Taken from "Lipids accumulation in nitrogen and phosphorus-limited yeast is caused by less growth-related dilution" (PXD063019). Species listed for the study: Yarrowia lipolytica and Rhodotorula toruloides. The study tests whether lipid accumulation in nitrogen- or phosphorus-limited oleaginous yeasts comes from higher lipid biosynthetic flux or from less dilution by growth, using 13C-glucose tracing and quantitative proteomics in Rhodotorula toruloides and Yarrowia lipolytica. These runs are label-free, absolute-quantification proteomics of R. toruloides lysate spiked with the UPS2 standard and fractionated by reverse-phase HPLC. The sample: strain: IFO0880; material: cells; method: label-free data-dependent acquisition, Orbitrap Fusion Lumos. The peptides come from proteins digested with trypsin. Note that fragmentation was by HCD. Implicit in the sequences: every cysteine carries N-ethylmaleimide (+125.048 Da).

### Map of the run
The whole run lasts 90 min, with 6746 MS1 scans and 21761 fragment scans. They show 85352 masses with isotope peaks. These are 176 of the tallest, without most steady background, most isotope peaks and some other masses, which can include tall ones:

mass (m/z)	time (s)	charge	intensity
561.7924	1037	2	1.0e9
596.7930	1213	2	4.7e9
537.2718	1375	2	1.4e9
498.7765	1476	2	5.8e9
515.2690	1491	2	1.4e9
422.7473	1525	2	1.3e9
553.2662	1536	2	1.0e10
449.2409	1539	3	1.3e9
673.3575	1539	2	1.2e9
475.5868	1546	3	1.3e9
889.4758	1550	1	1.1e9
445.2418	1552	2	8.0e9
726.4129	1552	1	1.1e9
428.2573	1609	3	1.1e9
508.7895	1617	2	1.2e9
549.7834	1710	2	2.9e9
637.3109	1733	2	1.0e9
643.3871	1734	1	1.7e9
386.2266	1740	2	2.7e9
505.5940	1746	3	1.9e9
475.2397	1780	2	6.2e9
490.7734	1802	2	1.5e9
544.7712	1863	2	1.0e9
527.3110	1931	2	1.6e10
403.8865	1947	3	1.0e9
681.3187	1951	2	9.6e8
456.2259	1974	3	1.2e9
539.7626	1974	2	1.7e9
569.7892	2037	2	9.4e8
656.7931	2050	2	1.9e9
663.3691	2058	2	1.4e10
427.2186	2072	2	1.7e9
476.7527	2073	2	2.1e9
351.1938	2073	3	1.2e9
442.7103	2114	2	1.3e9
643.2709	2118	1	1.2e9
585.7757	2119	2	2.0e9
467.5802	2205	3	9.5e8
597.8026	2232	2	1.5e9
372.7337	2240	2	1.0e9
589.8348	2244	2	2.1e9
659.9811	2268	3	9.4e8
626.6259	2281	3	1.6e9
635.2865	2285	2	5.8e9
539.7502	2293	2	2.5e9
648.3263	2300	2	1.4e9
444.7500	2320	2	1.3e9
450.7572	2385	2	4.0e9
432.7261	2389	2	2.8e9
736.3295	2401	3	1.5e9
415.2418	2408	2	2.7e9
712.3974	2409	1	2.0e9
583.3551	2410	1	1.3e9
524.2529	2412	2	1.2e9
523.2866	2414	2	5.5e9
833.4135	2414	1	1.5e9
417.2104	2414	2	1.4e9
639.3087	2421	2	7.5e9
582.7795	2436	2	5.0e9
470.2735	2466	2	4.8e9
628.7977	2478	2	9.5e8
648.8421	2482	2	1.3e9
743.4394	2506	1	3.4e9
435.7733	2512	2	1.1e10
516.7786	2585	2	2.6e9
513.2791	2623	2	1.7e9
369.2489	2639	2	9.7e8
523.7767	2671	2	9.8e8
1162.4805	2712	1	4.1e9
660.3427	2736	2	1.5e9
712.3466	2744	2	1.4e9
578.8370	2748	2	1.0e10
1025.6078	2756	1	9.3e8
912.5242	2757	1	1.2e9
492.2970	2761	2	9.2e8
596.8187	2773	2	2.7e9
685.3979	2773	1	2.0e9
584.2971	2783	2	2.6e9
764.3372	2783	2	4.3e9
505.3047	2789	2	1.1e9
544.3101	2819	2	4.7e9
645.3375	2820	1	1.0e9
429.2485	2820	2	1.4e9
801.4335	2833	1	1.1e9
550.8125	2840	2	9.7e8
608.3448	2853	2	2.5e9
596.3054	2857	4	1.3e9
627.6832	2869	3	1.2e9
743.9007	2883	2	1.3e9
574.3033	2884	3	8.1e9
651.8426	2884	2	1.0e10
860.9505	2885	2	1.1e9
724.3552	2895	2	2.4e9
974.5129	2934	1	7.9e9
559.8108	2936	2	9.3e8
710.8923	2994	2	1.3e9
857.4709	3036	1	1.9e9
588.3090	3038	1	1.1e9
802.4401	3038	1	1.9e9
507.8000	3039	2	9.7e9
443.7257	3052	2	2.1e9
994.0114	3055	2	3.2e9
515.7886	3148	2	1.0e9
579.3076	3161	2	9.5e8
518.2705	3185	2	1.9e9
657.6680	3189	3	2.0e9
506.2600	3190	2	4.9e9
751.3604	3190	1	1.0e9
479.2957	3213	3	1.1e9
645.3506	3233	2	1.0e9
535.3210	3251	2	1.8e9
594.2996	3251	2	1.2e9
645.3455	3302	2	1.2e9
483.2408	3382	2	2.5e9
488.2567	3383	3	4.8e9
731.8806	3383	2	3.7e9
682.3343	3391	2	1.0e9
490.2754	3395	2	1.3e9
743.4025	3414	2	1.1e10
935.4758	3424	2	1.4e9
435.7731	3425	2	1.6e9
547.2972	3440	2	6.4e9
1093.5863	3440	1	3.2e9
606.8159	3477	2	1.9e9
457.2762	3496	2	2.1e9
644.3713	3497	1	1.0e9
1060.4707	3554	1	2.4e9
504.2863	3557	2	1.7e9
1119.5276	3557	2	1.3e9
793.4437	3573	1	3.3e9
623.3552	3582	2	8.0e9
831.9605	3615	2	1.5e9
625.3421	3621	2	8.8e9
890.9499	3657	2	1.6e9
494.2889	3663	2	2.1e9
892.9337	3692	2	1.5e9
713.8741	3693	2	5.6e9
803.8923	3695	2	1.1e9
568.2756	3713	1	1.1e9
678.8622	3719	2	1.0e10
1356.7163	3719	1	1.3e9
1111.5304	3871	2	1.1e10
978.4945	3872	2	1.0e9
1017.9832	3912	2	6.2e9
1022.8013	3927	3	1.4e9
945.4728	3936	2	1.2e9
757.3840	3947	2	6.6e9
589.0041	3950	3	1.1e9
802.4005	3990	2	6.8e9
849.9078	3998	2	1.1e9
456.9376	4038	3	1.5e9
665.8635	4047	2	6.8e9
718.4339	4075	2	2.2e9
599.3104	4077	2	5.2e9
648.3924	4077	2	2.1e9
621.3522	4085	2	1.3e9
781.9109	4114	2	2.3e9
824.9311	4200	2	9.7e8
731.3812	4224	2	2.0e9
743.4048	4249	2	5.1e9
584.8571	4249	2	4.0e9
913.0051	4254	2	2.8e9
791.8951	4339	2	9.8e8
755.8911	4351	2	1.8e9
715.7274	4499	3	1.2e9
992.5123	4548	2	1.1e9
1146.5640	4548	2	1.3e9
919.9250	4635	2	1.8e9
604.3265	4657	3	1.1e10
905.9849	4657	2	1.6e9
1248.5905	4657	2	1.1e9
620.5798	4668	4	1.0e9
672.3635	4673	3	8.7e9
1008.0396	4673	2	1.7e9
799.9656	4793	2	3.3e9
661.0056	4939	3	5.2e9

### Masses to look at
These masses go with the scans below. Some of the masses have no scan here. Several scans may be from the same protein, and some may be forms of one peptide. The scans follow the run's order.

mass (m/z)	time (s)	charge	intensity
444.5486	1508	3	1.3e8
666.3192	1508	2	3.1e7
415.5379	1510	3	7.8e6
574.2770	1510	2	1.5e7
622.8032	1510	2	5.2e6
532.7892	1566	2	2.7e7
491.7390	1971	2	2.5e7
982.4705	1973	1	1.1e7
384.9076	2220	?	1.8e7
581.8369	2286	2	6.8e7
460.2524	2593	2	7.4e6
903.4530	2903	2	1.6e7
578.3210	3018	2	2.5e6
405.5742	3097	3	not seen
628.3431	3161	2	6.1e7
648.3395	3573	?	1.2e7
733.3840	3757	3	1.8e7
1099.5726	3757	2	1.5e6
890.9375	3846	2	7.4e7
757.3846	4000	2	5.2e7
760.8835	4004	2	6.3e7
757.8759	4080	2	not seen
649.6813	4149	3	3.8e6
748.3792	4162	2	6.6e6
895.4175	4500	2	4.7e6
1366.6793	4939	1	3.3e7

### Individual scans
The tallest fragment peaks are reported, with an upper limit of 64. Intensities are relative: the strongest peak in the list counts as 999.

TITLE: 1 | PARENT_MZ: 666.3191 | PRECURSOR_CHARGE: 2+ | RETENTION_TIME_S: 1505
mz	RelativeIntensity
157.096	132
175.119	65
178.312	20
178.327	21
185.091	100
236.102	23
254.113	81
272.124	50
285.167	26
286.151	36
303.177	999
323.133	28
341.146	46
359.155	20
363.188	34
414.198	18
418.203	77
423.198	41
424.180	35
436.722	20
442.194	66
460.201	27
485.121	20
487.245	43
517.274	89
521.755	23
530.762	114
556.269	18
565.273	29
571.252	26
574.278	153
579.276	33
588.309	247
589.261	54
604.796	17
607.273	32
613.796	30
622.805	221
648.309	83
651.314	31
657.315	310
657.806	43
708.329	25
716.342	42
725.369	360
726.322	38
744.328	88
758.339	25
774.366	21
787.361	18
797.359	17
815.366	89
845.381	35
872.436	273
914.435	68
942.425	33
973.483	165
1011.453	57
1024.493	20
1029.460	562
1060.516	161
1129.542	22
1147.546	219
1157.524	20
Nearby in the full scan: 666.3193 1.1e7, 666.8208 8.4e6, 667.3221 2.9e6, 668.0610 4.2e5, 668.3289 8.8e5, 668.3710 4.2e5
Peak identities:
  157.096 a2
  175.119 y1
  185.091 b2
  254.113 b3-18
  272.124 b3
  285.167 y2-18
  286.151 y2-17
  303.177 y2
  341.146 b4-18
  359.155 b4
  363.188 y6^2
  414.198 internal-AVDQ
  418.203 y3
  423.198 internal-HAVD
  436.722 y7^2
  442.194 b5-18
  460.201 b5
  487.245 y8^2
  517.274 y4
  521.755 y9-18^2
  530.762 y9^2
  565.273 y10-18^2
  574.278 y10^2
  579.276 a6
  588.309 y5
  589.261 b6-18
  607.273 b6
  613.796 y11-18^2
  622.805 y11^2
  657.315 prec-18^2
  657.806 prec-17^2
  725.369 y6
  726.322 b7-18
  744.328 b7
  797.359 b8-18
  815.366 b8
  872.436 y7
  914.435 b9
  973.483 y8
  1011.453 b10-18
  1029.460 b10
  1060.516 y9
  1129.542 y10-18
  1147.546 y10
  1157.524 b11
Best candidate: SPSSTFHAVDQR 99%
Source protein: Muniscin C-terminal mu homology domain-domain containing protein (AAT19DRAFT_10565, A0A2S9ZZ47)

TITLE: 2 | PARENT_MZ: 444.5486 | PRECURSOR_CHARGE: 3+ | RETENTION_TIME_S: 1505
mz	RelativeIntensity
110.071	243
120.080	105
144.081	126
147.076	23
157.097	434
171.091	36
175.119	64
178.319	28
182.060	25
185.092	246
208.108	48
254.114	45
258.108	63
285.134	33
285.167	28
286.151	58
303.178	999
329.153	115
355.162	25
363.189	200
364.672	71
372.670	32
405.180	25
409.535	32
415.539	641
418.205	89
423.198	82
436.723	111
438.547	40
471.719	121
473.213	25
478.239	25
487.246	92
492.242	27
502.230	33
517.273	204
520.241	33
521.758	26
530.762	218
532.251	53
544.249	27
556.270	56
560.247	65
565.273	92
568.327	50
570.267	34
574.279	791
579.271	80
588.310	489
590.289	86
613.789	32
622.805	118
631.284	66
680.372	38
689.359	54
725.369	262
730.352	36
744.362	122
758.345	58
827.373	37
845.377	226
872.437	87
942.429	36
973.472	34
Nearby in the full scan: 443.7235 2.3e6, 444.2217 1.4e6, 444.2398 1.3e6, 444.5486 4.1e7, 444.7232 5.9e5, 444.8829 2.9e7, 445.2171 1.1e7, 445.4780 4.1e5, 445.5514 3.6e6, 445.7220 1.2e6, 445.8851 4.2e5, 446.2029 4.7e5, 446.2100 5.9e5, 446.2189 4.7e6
Same neutral mass as scan 1, at another charge and at about the same time. Shared peaks include scan 1's y6, y6^2, y7, y7^2, y8^2, y9^2, y10^2 and y11^2.
Peak identities:
  110.071 imm. H
  120.080 imm. F
  157.097 a2
  175.119 y1
  185.092 b2
  254.114 b3-18
  285.134 internal-FH
  285.167 y2-18
  286.151 y2-17
  303.178 y2
  363.189 y6^2
  372.670 b7^2
  415.539 y11^3
  418.205 y3
  423.198 internal-HAVD
  436.723 y7^2
  438.547 prec-18^3
  473.213 internal-STFH
  478.239 y8-18^2
  487.246 y8^2
  517.273 y4
  520.241 internal-PSSTF
  521.758 y9-18^2
  530.762 y9^2
  565.273 y10-18^2
  574.279 y10^2
  579.271 b11^2
  588.310 y5
  622.805 y11^2
  725.369 y6
  872.437 y7
Best candidate: SPSSTFHAVDQR 99%
Source protein: Muniscin C-terminal mu homology domain-domain containing protein (AAT19DRAFT_10565, A0A2S9ZZ47)

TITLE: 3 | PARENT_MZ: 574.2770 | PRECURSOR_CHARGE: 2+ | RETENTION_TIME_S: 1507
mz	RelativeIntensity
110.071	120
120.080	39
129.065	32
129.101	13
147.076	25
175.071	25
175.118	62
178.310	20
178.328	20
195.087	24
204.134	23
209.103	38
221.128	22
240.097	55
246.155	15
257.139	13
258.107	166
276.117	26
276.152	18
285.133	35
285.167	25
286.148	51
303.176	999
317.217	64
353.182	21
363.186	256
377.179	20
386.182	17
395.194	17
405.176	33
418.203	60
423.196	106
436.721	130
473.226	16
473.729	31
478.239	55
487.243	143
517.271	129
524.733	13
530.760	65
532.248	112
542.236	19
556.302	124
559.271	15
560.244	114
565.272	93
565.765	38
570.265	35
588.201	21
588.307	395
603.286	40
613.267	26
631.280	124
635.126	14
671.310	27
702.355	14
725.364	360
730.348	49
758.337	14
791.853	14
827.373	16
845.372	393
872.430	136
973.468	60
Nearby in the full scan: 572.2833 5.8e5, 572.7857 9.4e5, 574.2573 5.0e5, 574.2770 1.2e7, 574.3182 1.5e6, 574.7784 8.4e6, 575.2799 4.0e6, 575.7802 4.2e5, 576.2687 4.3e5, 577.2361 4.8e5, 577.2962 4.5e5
Compared with scan 1, this peptide measures about 184.08 Da lighter. Recurring here: that scan's y4, y5, y6, y6^2, y7, y7^2, y8^2 and y9^2. Moved by the same mass: that scan's b4 to 175.071 (b2 here), b5 to 276.117 (b3 here), b7 to 560.244 (b5 here), b8 to 631.280 (b6 here), b9 to 730.348 (b7 here).
Peak identities:
  110.071 imm. H
  120.080 imm. F
  147.076 a2
  175.071 b2
  175.118 y1
  209.103 internal-HA
  257.139 internal-FH-28
  258.107 b3-18
  276.117 b3
  285.133 internal-FH
  285.167 y2-18
  286.148 y2-17
  303.176 y2
  363.186 y6^2
  386.182 internal-TFH
  405.176 b4-18
  418.203 y3
  423.196 internal-HAVD
  436.721 y7^2
  478.239 y8-18^2
  487.243 y8^2
  517.271 y4
  530.760 y9^2
  532.248 a5
  542.236 b5-18
  560.244 b5
  565.272 prec-18^2
  565.765 prec-17^2
  588.307 y5
  603.286 a6
  613.267 b6-18
  631.280 b6
  702.355 a7
  725.364 y6
  730.348 b7
  845.372 b8
  872.430 y7
Best candidate: SSTFHAVDQR 99%
Source protein: Muniscin C-terminal mu homology domain-domain containing protein (AAT19DRAFT_10565, A0A2S9ZZ47)

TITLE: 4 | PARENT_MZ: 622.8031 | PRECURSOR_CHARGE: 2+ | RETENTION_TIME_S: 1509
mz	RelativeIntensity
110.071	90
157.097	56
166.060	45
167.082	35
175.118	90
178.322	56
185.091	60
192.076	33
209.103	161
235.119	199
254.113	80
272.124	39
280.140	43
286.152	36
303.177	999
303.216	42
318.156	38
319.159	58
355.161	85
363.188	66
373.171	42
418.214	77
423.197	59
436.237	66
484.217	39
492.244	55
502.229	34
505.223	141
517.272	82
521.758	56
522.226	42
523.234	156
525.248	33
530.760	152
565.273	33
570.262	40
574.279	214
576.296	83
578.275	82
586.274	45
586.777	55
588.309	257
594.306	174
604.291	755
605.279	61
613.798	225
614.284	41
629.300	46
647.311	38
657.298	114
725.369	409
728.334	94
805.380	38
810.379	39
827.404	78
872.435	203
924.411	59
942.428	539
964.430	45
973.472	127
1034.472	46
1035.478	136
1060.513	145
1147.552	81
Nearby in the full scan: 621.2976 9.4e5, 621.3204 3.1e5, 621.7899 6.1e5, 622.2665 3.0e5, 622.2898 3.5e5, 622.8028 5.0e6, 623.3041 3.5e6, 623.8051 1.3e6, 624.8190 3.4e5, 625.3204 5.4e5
Against scan 1, this peptide measures about 87.03 Da lighter. The peaks in common include scan 1's y5, y6, y6^2, y7, y9, y9^2, y10 and y10^2. Moved by the same mass: that scan's b3 to 185.091 (b2 here), b4 to 272.124 (b3 here), b5 to 373.171 (b4 here), b7 to 657.298 (b6 here), b8 to 728.334 (b7 here).
Peak identities:
  110.071 imm. H
  157.097 a2
  167.082 b2-18
  175.118 y1
  185.091 b2
  209.103 internal-HA
  254.113 b3-18
  272.124 b3
  286.152 y2-17
  303.177 y2
  355.161 b4-18
  363.188 y6^2
  373.171 b4
  423.197 internal-HAVD
  502.229 b5-18
  517.272 y4
  521.758 y9-18^2
  530.760 y9^2
  565.273 y10-18^2
  574.279 y10^2
  588.309 y5
  613.798 prec-18^2
  614.284 prec-17^2
  629.300 a6
  657.298 b6
  725.369 y6
  728.334 b7
  827.404 b8
  872.435 y7
  924.411 b9-18
  942.428 b9
  1060.513 y9
  1147.552 y10
Best candidate: PSSTFHAVDQR 99%
Source protein: Muniscin C-terminal mu homology domain-domain containing protein (AAT19DRAFT_10565, A0A2S9ZZ47)

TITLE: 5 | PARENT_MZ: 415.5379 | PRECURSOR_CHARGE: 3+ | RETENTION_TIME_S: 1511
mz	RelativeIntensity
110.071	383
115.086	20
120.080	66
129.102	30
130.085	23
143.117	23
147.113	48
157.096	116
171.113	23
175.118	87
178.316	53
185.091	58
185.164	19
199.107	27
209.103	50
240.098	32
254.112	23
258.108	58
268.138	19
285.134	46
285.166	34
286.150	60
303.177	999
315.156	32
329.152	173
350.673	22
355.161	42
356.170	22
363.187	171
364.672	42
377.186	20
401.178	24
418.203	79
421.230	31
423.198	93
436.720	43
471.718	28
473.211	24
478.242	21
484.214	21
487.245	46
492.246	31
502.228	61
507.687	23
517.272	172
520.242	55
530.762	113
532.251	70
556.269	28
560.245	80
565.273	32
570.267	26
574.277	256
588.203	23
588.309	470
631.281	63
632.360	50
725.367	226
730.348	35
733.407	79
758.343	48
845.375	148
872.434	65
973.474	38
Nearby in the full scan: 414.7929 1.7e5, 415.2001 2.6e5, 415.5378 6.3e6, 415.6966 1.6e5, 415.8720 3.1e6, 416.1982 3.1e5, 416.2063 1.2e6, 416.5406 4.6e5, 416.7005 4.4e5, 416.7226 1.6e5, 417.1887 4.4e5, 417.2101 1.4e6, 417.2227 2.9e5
Same neutral mass as scan 4, at another charge and at about the same time. Recurring here: that scan's y2, y4, y5, y6, y6^2, y7, y9^2 and y10^2.
Peak identities:
  110.071 imm. H
  120.080 imm. F
  143.117 internal-AV-28
  157.096 a2
  171.113 internal-AV
  175.118 y1
  185.091 b2
  209.103 internal-HA
  254.112 b3-18
  285.134 internal-FH
  285.166 y2-18
  286.150 y2-17
  303.177 y2
  329.152 b6^2
  355.161 b4-18
  356.170 internal-FHA
  363.187 y6^2
  364.672 b7^2
  401.178 y3-17
  418.203 y3
  423.198 internal-HAVD
  436.720 y7^2
  471.718 b9^2
  473.211 internal-STFH
  478.242 y8-18^2
  487.245 y8^2
  492.246 a5
  502.228 b5-18
  517.272 y4
  520.242 b5
  530.762 y9^2
  565.273 y10-18^2
  574.277 y10^2
  588.309 y5
  725.367 y6
  872.434 y7
  973.474 y8
Best candidate: PSSTFHAVDQR 99%
Source protein: Muniscin C-terminal mu homology domain-domain containing protein (AAT19DRAFT_10565, A0A2S9ZZ47)

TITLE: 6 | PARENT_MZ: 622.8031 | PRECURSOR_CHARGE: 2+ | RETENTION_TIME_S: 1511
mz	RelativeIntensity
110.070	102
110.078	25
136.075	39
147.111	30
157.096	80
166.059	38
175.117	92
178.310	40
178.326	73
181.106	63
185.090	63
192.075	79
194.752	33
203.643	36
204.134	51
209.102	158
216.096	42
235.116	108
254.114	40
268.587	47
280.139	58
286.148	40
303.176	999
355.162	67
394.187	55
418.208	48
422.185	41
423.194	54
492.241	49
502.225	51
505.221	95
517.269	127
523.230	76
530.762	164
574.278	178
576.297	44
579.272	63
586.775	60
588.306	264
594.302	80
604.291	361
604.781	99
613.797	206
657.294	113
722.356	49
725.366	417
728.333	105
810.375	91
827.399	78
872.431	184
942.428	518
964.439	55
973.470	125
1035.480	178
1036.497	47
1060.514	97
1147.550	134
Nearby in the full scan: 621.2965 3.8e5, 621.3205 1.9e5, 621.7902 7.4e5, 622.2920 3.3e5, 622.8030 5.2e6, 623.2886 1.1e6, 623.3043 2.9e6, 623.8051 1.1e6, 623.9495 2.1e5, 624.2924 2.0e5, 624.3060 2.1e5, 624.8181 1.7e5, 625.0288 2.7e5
Same precursor as scan 4 and at about the same time. The peaks in common include scan 4's y4, y5, y6, y7, y9, y9^2, y10 and y10^2.
Peak identities:
  110.070 imm. H
  157.096 a2
  175.117 y1
  181.106 internal-HA-28
  185.090 b2
  209.102 internal-HA
  254.114 b3-18
  286.148 y2-17
  303.176 y2
  355.162 b4-18
  418.208 y3
  423.194 internal-HAVD
  502.225 b5-18
  517.269 y4
  530.762 y9^2
  574.278 y10^2
  588.306 y5
  613.797 prec-18^2
  657.294 b6
  725.366 y6
  728.333 b7
  827.399 b8
  872.431 y7
  942.428 b9
  973.470 y8
  1060.514 y9
  1147.550 y10
Best candidate: PSSTFHAVDQR 99%
Source protein: Muniscin C-terminal mu homology domain-domain containing protein (AAT19DRAFT_10565, A0A2S9ZZ47)

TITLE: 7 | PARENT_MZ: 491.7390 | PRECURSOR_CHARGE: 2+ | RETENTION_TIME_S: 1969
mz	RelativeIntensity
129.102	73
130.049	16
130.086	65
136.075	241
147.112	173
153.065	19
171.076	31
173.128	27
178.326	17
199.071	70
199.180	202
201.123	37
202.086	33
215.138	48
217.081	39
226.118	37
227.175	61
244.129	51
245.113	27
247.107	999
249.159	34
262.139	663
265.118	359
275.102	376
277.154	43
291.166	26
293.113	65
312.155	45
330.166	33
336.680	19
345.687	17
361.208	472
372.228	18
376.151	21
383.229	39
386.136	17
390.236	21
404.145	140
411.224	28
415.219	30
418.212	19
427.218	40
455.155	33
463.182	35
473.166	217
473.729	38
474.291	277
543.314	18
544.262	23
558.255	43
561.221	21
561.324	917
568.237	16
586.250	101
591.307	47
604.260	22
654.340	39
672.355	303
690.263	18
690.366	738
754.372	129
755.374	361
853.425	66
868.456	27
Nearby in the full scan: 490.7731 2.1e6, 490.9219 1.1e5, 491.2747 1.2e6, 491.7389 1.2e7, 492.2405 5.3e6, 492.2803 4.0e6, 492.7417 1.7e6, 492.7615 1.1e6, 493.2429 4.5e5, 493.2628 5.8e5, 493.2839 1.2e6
Peak identities:
  129.102 y1-18
  130.086 y1-17
  136.075 imm. Y
  147.112 y1
  173.128 internal-SL-28
  199.071 internal-ES-18
  201.123 internal-SL
  217.081 internal-ES
  244.129 y2-18
  245.113 y2-17
  262.139 y2
  265.118 a2
  275.102 b2-18
  293.113 b2
  312.155 internal-ESL-18
  330.166 internal-ESL
  336.680 y6-18^2
  345.687 y6^2
  361.208 y3
  404.145 b3-18
  415.219 internal-SLVD
  418.212 y7-18^2
  427.218 y7^2
  474.291 y4
  543.314 y5-18
  561.324 y5
  604.260 b5-18
  672.355 y6-18
  690.366 y6
  853.425 y7
Best candidate: EYESLVDK 99%
Source protein: Muniscin C-terminal mu homology domain-domain containing protein (AAT19DRAFT_10565, A0A2S9ZZ47)

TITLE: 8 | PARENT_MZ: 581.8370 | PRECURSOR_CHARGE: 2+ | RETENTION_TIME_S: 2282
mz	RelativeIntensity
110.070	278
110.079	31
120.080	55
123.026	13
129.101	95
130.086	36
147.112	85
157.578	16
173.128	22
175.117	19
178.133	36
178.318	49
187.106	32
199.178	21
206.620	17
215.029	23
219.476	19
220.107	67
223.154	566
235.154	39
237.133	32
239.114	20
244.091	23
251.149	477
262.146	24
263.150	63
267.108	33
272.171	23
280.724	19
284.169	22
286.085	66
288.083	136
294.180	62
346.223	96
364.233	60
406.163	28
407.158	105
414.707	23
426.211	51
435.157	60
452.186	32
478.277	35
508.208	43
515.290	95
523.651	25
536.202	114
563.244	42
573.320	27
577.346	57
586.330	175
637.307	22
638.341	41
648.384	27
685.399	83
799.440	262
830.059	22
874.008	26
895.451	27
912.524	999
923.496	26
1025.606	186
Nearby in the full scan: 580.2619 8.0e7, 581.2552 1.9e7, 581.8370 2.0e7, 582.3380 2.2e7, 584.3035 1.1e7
Peak identities:
  110.070 imm. H
  175.117 y1
  187.106 internal-VS
  223.154 a2
  251.149 b2
  262.146 y2
  346.223 b3-18
  364.233 b3
  478.277 b4
  515.290 y5
  573.320 prec-17^2
  577.346 b5
  586.330 y6
  648.384 b6
  685.399 y7
  799.440 y8
  912.524 y9
  1025.606 y10
Best candidate: HIINVAGPVSR 99%
Source protein: Nitrilase (FGENESH: predicted gene_5.23, A0A0K3CDF5)

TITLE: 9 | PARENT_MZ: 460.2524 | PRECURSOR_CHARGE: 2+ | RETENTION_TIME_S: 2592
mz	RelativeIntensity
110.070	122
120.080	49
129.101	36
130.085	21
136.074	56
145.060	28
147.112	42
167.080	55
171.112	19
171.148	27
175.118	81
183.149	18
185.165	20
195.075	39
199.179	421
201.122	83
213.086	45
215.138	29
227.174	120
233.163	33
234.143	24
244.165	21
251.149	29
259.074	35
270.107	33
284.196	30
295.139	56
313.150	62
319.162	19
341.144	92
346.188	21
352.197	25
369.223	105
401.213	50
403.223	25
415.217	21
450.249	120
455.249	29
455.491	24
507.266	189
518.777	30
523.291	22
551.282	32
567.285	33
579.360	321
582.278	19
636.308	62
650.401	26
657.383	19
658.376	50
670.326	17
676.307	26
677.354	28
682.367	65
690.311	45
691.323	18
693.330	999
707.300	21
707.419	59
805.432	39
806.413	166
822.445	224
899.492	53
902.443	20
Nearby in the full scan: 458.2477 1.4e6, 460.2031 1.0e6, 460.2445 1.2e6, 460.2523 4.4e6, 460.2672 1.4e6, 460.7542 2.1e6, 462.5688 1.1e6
Peak identities:
  120.080 imm. F
  171.112 internal-LG
  175.118 y1
  199.179 a2
  227.174 b2
  284.196 b3
  450.249 y4
  507.266 y5
  636.308 y6
  676.307 y7-17
  693.330 y7
  806.413 y8
Best candidate: LLGEGGFAR 95%
Source protein: Serine/threonine-protein kinase (FGENESH: predicted gene_2.244, A0A0K3C6A6)

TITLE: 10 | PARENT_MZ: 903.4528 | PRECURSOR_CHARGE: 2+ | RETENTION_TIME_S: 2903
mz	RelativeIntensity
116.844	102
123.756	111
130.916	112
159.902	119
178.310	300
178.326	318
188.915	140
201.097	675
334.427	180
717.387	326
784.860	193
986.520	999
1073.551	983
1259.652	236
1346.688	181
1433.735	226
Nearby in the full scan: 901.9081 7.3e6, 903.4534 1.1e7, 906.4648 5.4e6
Peak identities:
  717.387 y7
  986.520 y10
  1073.551 y11
  1259.652 y13
  1346.688 y14
  1433.735 y15
Best candidate: FGPASSSVSPATPSSTLGR 90%
Source protein: BY PROTMAP: gi|342321207|gb|EGU13142.1| Mitochondrial outer membrane protein IML2 [Rhodotorula glutinis ATCC 204091] (FGENESH: predicted gene_12.109, A0A0K3CM87)

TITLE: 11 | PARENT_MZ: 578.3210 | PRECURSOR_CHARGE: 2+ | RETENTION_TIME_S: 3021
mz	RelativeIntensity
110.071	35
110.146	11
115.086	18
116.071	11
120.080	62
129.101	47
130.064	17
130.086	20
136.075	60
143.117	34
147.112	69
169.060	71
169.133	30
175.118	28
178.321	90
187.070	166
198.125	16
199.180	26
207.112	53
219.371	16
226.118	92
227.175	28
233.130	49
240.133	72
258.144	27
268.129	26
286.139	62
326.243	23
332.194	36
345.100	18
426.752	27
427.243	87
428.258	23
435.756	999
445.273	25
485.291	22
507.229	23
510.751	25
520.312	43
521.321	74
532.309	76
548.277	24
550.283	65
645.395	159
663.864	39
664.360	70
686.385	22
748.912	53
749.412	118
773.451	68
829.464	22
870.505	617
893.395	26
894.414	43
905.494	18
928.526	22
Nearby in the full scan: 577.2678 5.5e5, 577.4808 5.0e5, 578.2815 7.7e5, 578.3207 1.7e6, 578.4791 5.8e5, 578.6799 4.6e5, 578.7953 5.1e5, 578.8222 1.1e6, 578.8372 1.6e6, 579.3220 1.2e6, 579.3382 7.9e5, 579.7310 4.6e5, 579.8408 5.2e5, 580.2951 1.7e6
Peak identities:
  129.101 y1-18
  130.086 y1-17
  147.112 y1
  169.060 b2-18
  187.070 b2
  198.125 internal-PQ-28
  226.118 internal-PQ
  258.144 a3
  268.129 b3-18
  286.139 b3
  332.194 y3
  426.752 y8-18^2
  427.243 y8-17^2
  428.258 y4-17
  435.756 y8^2
  445.273 y4
  485.291 y9^2
  532.309 y5
  645.395 y6
  773.451 y7
  870.505 y8
Best candidate: EGVPQLSLGQK 99%
Source protein: peptidylprolyl isomerase (AAT19DRAFT_13362, A0A061B4V9)

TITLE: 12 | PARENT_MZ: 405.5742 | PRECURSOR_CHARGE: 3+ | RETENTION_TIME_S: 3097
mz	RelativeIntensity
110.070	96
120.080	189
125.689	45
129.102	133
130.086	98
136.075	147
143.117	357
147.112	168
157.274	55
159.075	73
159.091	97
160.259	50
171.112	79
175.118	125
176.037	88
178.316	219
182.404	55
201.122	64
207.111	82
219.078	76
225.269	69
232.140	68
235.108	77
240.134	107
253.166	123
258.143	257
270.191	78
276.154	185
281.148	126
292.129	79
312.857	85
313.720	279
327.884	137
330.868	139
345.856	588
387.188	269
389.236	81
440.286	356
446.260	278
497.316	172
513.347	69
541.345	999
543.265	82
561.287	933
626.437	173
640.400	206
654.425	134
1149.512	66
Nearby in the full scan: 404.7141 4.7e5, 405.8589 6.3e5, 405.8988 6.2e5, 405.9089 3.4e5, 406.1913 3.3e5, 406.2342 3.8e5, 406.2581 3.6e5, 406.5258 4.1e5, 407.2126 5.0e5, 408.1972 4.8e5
Peak identities:
  129.102 y1-18
  130.086 y1-17
  143.117 internal-GL-28
  147.112 y1
  159.075 internal-TG
  171.112 internal-GL
  253.166 b2-17
  258.143 y2-18
  270.191 b2
  276.154 y2
  281.148 y5^2
  387.188 internal-TGLD
  389.236 y3
  446.260 y4
  513.347 a5
  541.345 b5
  561.287 y5
  626.437 a6
  654.425 b6
Best candidate: LRLTGLDGLEK 99%
Source protein: Muniscin C-terminal mu homology domain-domain containing protein (AAT19DRAFT_10565, A0A2S9ZZ47)

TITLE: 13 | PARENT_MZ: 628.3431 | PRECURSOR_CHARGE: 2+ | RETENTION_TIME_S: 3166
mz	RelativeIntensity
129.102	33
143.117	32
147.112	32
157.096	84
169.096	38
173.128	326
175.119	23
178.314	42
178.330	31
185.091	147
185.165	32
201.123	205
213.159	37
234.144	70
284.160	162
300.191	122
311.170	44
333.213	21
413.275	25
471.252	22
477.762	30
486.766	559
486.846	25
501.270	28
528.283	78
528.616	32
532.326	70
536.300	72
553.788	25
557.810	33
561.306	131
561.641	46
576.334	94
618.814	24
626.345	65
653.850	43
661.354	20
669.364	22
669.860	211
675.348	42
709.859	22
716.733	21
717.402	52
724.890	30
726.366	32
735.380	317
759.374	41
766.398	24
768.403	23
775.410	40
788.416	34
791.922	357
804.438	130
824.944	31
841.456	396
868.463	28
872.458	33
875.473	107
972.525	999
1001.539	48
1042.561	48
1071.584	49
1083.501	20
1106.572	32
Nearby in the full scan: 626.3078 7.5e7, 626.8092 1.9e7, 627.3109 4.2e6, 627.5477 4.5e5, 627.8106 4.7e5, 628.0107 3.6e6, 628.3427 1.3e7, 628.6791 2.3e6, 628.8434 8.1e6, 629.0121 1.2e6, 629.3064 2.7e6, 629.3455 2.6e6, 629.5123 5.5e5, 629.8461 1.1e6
Peak identities:
  157.096 a2
  169.096 internal-PA
  175.119 y1
  185.091 b2
  284.160 b3
  477.762 y9-18^2
  486.766 y9^2
  532.326 y4
  536.300 y10^2
  717.402 y6
  804.438 y7
  875.473 y8
  972.525 y9
  1071.584 y10
Best candidate: SPVPASNAPLFR 95%
Source protein: Nitrilase (FGENESH: predicted gene_5.23, A0A0K3CDF5)

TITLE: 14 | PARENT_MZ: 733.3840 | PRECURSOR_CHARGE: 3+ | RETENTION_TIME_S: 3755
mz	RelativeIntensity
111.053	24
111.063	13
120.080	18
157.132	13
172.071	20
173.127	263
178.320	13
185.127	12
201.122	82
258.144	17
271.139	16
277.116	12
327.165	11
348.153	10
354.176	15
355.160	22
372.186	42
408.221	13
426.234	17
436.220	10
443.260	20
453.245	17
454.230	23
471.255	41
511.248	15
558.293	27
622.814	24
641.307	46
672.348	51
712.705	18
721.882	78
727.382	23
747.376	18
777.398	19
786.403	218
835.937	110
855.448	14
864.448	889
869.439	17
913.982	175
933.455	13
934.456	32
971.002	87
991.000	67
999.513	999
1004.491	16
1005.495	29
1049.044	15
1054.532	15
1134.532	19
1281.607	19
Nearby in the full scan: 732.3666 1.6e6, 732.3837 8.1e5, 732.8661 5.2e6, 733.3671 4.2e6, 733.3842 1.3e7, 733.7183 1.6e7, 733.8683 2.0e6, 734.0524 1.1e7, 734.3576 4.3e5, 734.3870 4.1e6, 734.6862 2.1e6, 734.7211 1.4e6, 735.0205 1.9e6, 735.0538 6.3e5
Peak identities:
  157.132 internal-AI-28
  172.071 internal-GN
  173.127 a2
  185.127 internal-AI
  201.122 b2
  258.144 b3
  271.139 internal-VGN
  354.176 b4-18
  355.160 b4-17
  372.186 b4
  443.260 a5
  453.245 b5-18
  454.230 b5-17
  471.255 b5
  511.248 b6-17
  558.293 y10^2
  622.814 y11^2
  672.348 y12^2
  721.882 y13^2
  727.382 prec-18^3
  777.398 y14-18^2
  786.403 y14^2
  835.937 y15^2
  855.448 b9
  864.448 y16^2
  913.982 y17^2
  971.002 y18^2
  991.000 y19-17^2
  999.513 y19^2
  1049.044 y20^2
Best candidate: TVGNVGVEVVEGGEAIEEVRR 99%
Source protein: Muniscin C-terminal mu homology domain-domain containing protein (AAT19DRAFT_10565, A0A2S9ZZ47)

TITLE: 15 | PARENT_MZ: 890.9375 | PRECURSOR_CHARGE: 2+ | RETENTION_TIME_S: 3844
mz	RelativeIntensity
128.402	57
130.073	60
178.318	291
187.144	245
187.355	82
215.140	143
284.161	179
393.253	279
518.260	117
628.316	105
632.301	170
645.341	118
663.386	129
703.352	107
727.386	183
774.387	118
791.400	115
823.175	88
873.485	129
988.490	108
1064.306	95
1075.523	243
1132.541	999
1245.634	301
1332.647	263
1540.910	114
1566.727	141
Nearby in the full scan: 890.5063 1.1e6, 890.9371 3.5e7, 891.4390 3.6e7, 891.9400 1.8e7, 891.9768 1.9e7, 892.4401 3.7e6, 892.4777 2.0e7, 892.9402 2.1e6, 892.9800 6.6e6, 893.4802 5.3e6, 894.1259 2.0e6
Peak identities:
  187.144 a2
  215.140 b2
  284.161 b3-18
  518.260 y5
  632.301 y6
  703.352 y7
  774.387 y8
  988.490 y10
  1075.523 y11
  1132.541 y12
  1245.634 b13-18
  1332.647 y14
  1566.727 y16
Best candidate: TLSFSLGSVDAANGGEQK 90%
Source protein: Muniscin C-terminal mu homology domain-domain containing protein (AAT19DRAFT_10565, A0A2S9ZZ47)

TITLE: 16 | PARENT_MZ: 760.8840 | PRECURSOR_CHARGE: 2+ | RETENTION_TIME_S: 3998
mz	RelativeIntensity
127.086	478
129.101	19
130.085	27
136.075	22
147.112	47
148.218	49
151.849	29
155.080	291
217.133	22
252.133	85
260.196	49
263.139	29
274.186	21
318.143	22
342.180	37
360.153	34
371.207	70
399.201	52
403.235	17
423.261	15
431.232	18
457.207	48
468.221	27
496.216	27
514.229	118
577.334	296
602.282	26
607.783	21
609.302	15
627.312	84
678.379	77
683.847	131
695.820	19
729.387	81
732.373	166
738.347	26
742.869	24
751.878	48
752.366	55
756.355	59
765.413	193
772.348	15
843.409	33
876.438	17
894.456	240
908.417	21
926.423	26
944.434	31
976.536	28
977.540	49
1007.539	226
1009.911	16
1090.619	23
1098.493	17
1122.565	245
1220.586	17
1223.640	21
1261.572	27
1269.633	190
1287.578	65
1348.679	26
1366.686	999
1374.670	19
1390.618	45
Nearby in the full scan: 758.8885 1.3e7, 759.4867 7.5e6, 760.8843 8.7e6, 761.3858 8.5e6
Peak identities:
  127.086 a2
  129.101 y1-18
  130.085 y1-17
  136.075 imm. Y
  147.112 y1
  155.080 b2
  252.133 b3
  260.196 y2
  318.143 internal-PGY
  342.180 internal-PPF
  360.153 internal-PFD
  371.207 a4
  399.201 b4
  423.261 y3
  431.232 internal-PGYI
  457.207 internal-PPFD
  496.216 b5-18
  514.229 b5
  577.334 y5
  602.282 internal-PFDLE
  609.302 b6-18
  627.312 b6
  678.379 y6
  683.847 y12^2
  732.373 y13^2
  738.347 b7-18
  751.878 prec-18^2
  752.366 prec-17^2
  756.355 b7
  765.413 y7
  876.438 y8-18
  894.456 y8
  926.423 b9-18
  944.434 b9
  1007.539 y9
  1122.565 y10
  1261.572 b12
  1269.633 y11
  1348.679 y12-18
  1366.686 y12
Best candidate: GPPFDLESTPGYIK 99%
Source protein: glutathione-specific gamma-glutamylcyclotransferase (AAT19DRAFT_11670, A0A2S9ZW84)

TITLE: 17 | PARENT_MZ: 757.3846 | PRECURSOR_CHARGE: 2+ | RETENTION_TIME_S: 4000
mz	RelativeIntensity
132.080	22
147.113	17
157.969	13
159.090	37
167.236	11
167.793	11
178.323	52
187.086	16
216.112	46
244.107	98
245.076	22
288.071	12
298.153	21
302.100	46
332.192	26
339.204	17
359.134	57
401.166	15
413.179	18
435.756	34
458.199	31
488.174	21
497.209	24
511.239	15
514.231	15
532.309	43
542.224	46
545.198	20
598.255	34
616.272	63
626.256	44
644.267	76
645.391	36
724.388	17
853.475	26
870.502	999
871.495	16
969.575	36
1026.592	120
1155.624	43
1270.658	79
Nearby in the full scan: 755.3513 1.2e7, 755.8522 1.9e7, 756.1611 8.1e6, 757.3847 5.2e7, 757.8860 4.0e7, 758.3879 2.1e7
Compared with scan 11, this peptide measures about 358.13 Da heavier. The peaks in common include scan 11's y1, y3, y5, y6, y8 and y8^2. Moved by the same mass: that scan's b2 to 545.198 (b5 here), b3 to 644.267 (b6 here).
Peak identities:
  147.113 y1
  159.090 imm. W
  216.112 a2
  244.107 b2
  245.076 internal-DE
  302.100 internal-DEG
  332.192 y3
  339.204 internal-PQL
  359.134 b3
  401.166 internal-DEGV
  435.756 y8^2
  488.174 b4
  532.309 y5
  545.198 b5
  616.272 a6
  626.256 b6-18
  644.267 b6
  645.391 y6
  853.475 y8-17
  870.502 y8
  969.575 y9
  1026.592 y10
  1155.624 y11
  1270.658 y12
Best candidate: GWDEGVPQLSLGQK 99%
Source protein: peptidylprolyl isomerase (AAT19DRAFT_13362, A0A061B4V9)

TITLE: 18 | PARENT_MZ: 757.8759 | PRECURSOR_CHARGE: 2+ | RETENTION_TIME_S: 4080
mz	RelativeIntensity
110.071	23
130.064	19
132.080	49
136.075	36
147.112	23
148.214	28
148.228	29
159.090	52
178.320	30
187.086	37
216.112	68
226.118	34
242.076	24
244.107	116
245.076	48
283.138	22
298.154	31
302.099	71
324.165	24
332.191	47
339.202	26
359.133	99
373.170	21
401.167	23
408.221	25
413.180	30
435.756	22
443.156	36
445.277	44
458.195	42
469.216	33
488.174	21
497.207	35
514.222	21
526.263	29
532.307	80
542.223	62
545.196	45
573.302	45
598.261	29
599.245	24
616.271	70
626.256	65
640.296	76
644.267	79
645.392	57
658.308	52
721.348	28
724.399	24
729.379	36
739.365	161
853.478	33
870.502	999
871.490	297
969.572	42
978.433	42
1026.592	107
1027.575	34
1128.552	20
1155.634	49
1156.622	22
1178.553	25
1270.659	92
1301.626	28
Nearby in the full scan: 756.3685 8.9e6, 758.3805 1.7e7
Peak identities:
  147.112 y1
  159.090 imm. W
  216.112 a2
  226.118 internal-PQ
  244.107 b2
  245.076 internal-DE
  302.099 internal-DEG
  332.191 y3
  339.202 internal-PQL
  359.133 b3
  401.167 internal-DEGV
  435.756 y8^2
  445.277 y4
  488.174 b4
  532.307 y5
  545.196 b5
  616.271 a6
  626.256 b6-18
  644.267 b6
  645.392 y6
  853.478 y8-17
  870.502 y8
  969.572 y9
  1026.592 y10
  1155.634 y11
  1270.659 y12
Best candidate: GWDEGVPQLSLGQK as its M+1 isotope 90%
Source protein: peptidylprolyl isomerase (AAT19DRAFT_13362, A0A061B4V9)

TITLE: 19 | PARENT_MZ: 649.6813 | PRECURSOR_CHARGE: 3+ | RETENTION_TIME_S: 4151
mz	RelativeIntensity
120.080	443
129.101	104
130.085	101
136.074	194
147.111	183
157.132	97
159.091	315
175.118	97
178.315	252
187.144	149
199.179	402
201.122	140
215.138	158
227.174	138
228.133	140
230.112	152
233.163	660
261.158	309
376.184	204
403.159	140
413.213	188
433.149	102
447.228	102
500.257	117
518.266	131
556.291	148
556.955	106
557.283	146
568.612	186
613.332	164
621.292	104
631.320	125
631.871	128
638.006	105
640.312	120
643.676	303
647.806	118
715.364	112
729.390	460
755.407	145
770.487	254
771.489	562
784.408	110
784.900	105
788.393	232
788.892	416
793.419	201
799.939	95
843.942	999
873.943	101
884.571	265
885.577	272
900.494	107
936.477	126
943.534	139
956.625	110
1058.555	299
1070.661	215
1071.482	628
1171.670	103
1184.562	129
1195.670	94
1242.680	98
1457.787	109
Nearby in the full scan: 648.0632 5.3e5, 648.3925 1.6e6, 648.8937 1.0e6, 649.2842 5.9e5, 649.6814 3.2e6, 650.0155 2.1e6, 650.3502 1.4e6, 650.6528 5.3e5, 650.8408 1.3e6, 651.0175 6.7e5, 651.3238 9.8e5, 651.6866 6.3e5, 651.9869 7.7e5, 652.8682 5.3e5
Peak identities:
  120.080 imm. F
  129.101 y1-18
  130.085 y1-17
  147.111 y1
  233.163 a2
  261.158 b2
  613.332 y11-17^2
  643.676 prec-18^3
  729.390 y13^2
  784.408 y14-18^2
  784.900 y14-17^2
  793.419 y14^2
  843.942 y15^2
  900.494 y16^2
  943.534 y8
  1058.555 y9
  1242.680 y11
  1457.787 y13
Best candidate: FLTQSQALDLSHQAFLK 99%
Source protein: Muniscin C-terminal mu homology domain-domain containing protein (AAT19DRAFT_10565, A0A2S9ZZ47)

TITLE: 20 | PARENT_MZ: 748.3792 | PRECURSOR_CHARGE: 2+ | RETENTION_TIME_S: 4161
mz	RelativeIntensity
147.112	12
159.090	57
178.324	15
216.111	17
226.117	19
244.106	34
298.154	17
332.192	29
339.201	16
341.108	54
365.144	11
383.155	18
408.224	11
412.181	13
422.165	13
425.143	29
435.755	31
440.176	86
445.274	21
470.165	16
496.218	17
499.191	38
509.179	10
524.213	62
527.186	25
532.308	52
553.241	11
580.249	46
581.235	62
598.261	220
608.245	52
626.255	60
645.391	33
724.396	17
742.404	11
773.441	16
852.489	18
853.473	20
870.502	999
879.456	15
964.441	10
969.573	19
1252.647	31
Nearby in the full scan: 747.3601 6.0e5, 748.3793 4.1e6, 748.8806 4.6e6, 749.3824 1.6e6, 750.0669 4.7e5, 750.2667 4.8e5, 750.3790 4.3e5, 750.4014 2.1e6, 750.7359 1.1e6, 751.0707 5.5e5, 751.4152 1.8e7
Against scan 17, this peptide measures about 18.01 Da lighter. Shared peaks include that scan's b2, y1, y3, y5, y6, y8, y8^2 and y9. Shifted by that mass: that scan's b4 to 470.165, b5 to 527.186, b6 to 626.255, y12 to 1252.647.
Peak identities:
  147.112 y1
  159.090 imm. W
  216.111 a2
  226.117 internal-PQ
  244.106 b2
  332.192 y3
  339.201 internal-PQL
  383.155 internal-D(-18.01)EGV
  435.755 y8^2
  445.274 y4
  470.165 b4
  499.191 a5
  509.179 b5-18
  527.186 b5
  532.308 y5
  598.261 a6
  608.245 b6-18
  626.255 b6
  645.391 y6
  773.441 y7
  852.489 y8-18
  853.473 y8-17
  870.502 y8
  964.441 b9
  969.573 y9
  1252.647 y12
Best candidate: GWD(-18.01)EGVPQLSLGQK 50%; alternatively GWDE(-18.01)GVPQLSLGQK 35%
Source protein: peptidylprolyl isomerase (AAT19DRAFT_13362, A0A061B4V9)

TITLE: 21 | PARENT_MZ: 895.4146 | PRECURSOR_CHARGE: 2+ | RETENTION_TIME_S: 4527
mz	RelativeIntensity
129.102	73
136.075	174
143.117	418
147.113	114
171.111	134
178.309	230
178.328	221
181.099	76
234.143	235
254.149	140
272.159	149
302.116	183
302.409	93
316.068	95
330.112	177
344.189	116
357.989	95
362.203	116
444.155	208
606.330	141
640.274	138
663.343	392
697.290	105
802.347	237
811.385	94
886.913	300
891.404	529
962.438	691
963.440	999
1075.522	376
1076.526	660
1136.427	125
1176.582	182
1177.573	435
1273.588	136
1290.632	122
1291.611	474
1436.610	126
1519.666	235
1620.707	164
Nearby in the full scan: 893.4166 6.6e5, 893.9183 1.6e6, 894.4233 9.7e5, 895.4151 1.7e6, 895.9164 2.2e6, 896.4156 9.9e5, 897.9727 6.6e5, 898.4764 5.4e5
Peak identities:
  129.102 y1-18
  143.117 a2
  147.113 y1
  171.111 b2
  234.143 y2
  254.149 b3-18
  272.159 b3
  302.116 internal-TC-28
  330.112 internal-TC
  344.189 y3-18
  362.203 y3
  444.155 internal-TCN
  606.330 y5
  663.343 y6
  697.290 b6-18
  886.913 prec-17^2
  891.404 y7
  962.438 y8
  1075.522 y9
  1176.582 y10
  1273.588 y11-17
  1290.632 y11
Best candidate: GITCNTLACGPFQSK 99%
Source protein: Short chain dehydrogenase/reductase family (FGENESH: predicted gene_14.140, A0A0K3CM47)

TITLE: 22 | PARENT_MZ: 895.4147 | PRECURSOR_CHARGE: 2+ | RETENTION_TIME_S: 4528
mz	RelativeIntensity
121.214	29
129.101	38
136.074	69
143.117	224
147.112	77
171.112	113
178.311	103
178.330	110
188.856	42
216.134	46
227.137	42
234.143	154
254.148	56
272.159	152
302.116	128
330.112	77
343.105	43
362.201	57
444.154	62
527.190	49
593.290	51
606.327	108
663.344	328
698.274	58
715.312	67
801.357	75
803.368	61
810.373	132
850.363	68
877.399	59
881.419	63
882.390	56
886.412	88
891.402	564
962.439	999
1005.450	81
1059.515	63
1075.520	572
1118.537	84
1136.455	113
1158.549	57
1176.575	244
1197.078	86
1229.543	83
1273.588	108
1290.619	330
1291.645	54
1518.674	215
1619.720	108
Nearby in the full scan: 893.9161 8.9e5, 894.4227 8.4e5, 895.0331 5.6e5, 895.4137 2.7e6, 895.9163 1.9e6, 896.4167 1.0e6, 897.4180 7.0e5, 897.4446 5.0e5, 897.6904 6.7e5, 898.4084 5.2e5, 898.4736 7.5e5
The same precursor as scan 21 and at about the same time. Recurring here: scan 21's y3, y5, y6, y7, y8, y9, y10 and y11.
Peak identities:
  129.101 y1-18
  143.117 a2
  147.112 y1
  171.112 b2
  216.134 y2-18
  234.143 y2
  254.148 b3-18
  272.159 b3
  302.116 internal-TC-28
  330.112 internal-TC
  343.105 internal-CN
  362.201 y3
  444.154 internal-TCN
  606.327 y5
  663.344 y6
  698.274 b6-17
  715.312 b6
  801.357 y13-18^2
  810.373 y13^2
  881.419 b8-18
  882.390 b8-17
  886.412 prec-18^2
  891.402 y7
  962.439 y8
  1075.520 y9
  1158.549 y10-18
  1176.575 y10
  1273.588 y11-17
  1290.619 y11
  1518.674 y12
  1619.720 y13
Best candidate: GITCNTLACGPFQSK 99%
Source protein: Short chain dehydrogenase/reductase family (FGENESH: predicted gene_14.140, A0A0K3CM47)

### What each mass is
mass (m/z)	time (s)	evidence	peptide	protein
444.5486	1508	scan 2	SPSSTFHAVDQR	Muniscin C-terminal mu homology domain-domain containing protein (A0A2S9ZZ47)
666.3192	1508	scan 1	SPSSTFHAVDQR	Muniscin C-terminal mu homology domain-domain containing protein (A0A2S9ZZ47)
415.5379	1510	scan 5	PSSTFHAVDQR	Muniscin C-terminal mu homology domain-domain containing protein (A0A2S9ZZ47)
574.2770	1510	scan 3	SSTFHAVDQR	Muniscin C-terminal mu homology domain-domain containing protein (A0A2S9ZZ47)
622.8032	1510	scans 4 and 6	PSSTFHAVDQR	Muniscin C-terminal mu homology domain-domain containing protein (A0A2S9ZZ47)
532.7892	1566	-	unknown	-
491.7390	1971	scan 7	EYESLVDK	Muniscin C-terminal mu homology domain-domain containing protein (A0A2S9ZZ47)
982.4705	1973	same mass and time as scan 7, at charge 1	EYESLVDK	Muniscin C-terminal mu homology domain-domain containing protein (A0A2S9ZZ47)
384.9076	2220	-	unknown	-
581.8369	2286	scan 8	HIINVAGPVSR	Nitrilase (A0A0K3CDF5)
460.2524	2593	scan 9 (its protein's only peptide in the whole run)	LLGEGGFAR	Serine/threonine-protein kinase (A0A0K3C6A6) (rests on one peptide)
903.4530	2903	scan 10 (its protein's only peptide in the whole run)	FGPASSSVSPATPSSTLGR	BY PROTMAP: gi|342321207|gb|EGU13142.1| Mitochondrial outer membrane protein IML2 [Rhodotorula glutinis ATCC 204091] (A0A0K3CM87) (rests on one peptide)
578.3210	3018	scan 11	EGVPQLSLGQK	peptidylprolyl isomerase (A0A061B4V9)
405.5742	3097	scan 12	LRLTGLDGLEK	Muniscin C-terminal mu homology domain-domain containing protein (A0A2S9ZZ47)
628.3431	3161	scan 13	SPVPASNAPLFR	Nitrilase (A0A0K3CDF5)
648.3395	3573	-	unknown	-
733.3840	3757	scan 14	TVGNVGVEVVEGGEAIEEVRR	Muniscin C-terminal mu homology domain-domain containing protein (A0A2S9ZZ47)
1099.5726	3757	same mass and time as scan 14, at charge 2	TVGNVGVEVVEGGEAIEEVRR	Muniscin C-terminal mu homology domain-domain containing protein (A0A2S9ZZ47)
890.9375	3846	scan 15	TLSFSLGSVDAANGGEQK	Muniscin C-terminal mu homology domain-domain containing protein (A0A2S9ZZ47)
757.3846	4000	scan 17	GWDEGVPQLSLGQK	peptidylprolyl isomerase (A0A061B4V9)
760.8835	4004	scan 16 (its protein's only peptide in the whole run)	GPPFDLESTPGYIK	glutathione-specific gamma-glutamylcyclotransferase (A0A2S9ZW84) (rests on one peptide)
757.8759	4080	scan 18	GWDEGVPQLSLGQK as its M+1 isotope	peptidylprolyl isomerase (A0A061B4V9)
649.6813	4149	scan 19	FLTQSQALDLSHQAFLK	Muniscin C-terminal mu homology domain-domain containing protein (A0A2S9ZZ47)
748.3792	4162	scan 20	GWD(-18.01)EGVPQLSLGQK (site uncertain)	peptidylprolyl isomerase (A0A061B4V9)
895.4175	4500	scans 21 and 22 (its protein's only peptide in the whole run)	GITCNTLACGPFQSK	Short chain dehydrogenase/reductase family (A0A0K3CM47) (rests on one peptide)
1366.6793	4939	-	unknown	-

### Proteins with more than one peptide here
- Scans 1, 2, 3, 4, 5, 6, 7, 12, 14, 15 and 19: 8 peptides of Muniscin C-terminal mu homology domain-domain containing protein (AAT19DRAFT_10565, A0A2S9ZZ47). These scans cover residues 17-28, 152-159, 199-215, 758-768, 899-916 and 944-964 of its 974 residues.
- Scans 8 and 13: 2 peptides of Nitrilase (FGENESH: predicted gene_5.23, A0A0K3CDF5). These scans cover residues 309-331 of its 379 residues.
- Scans 11, 17, 18 and 20: 2 peptides of peptidylprolyl isomerase (AAT19DRAFT_13362, A0A061B4V9). These scans cover residues 60-73 of its 109 residues.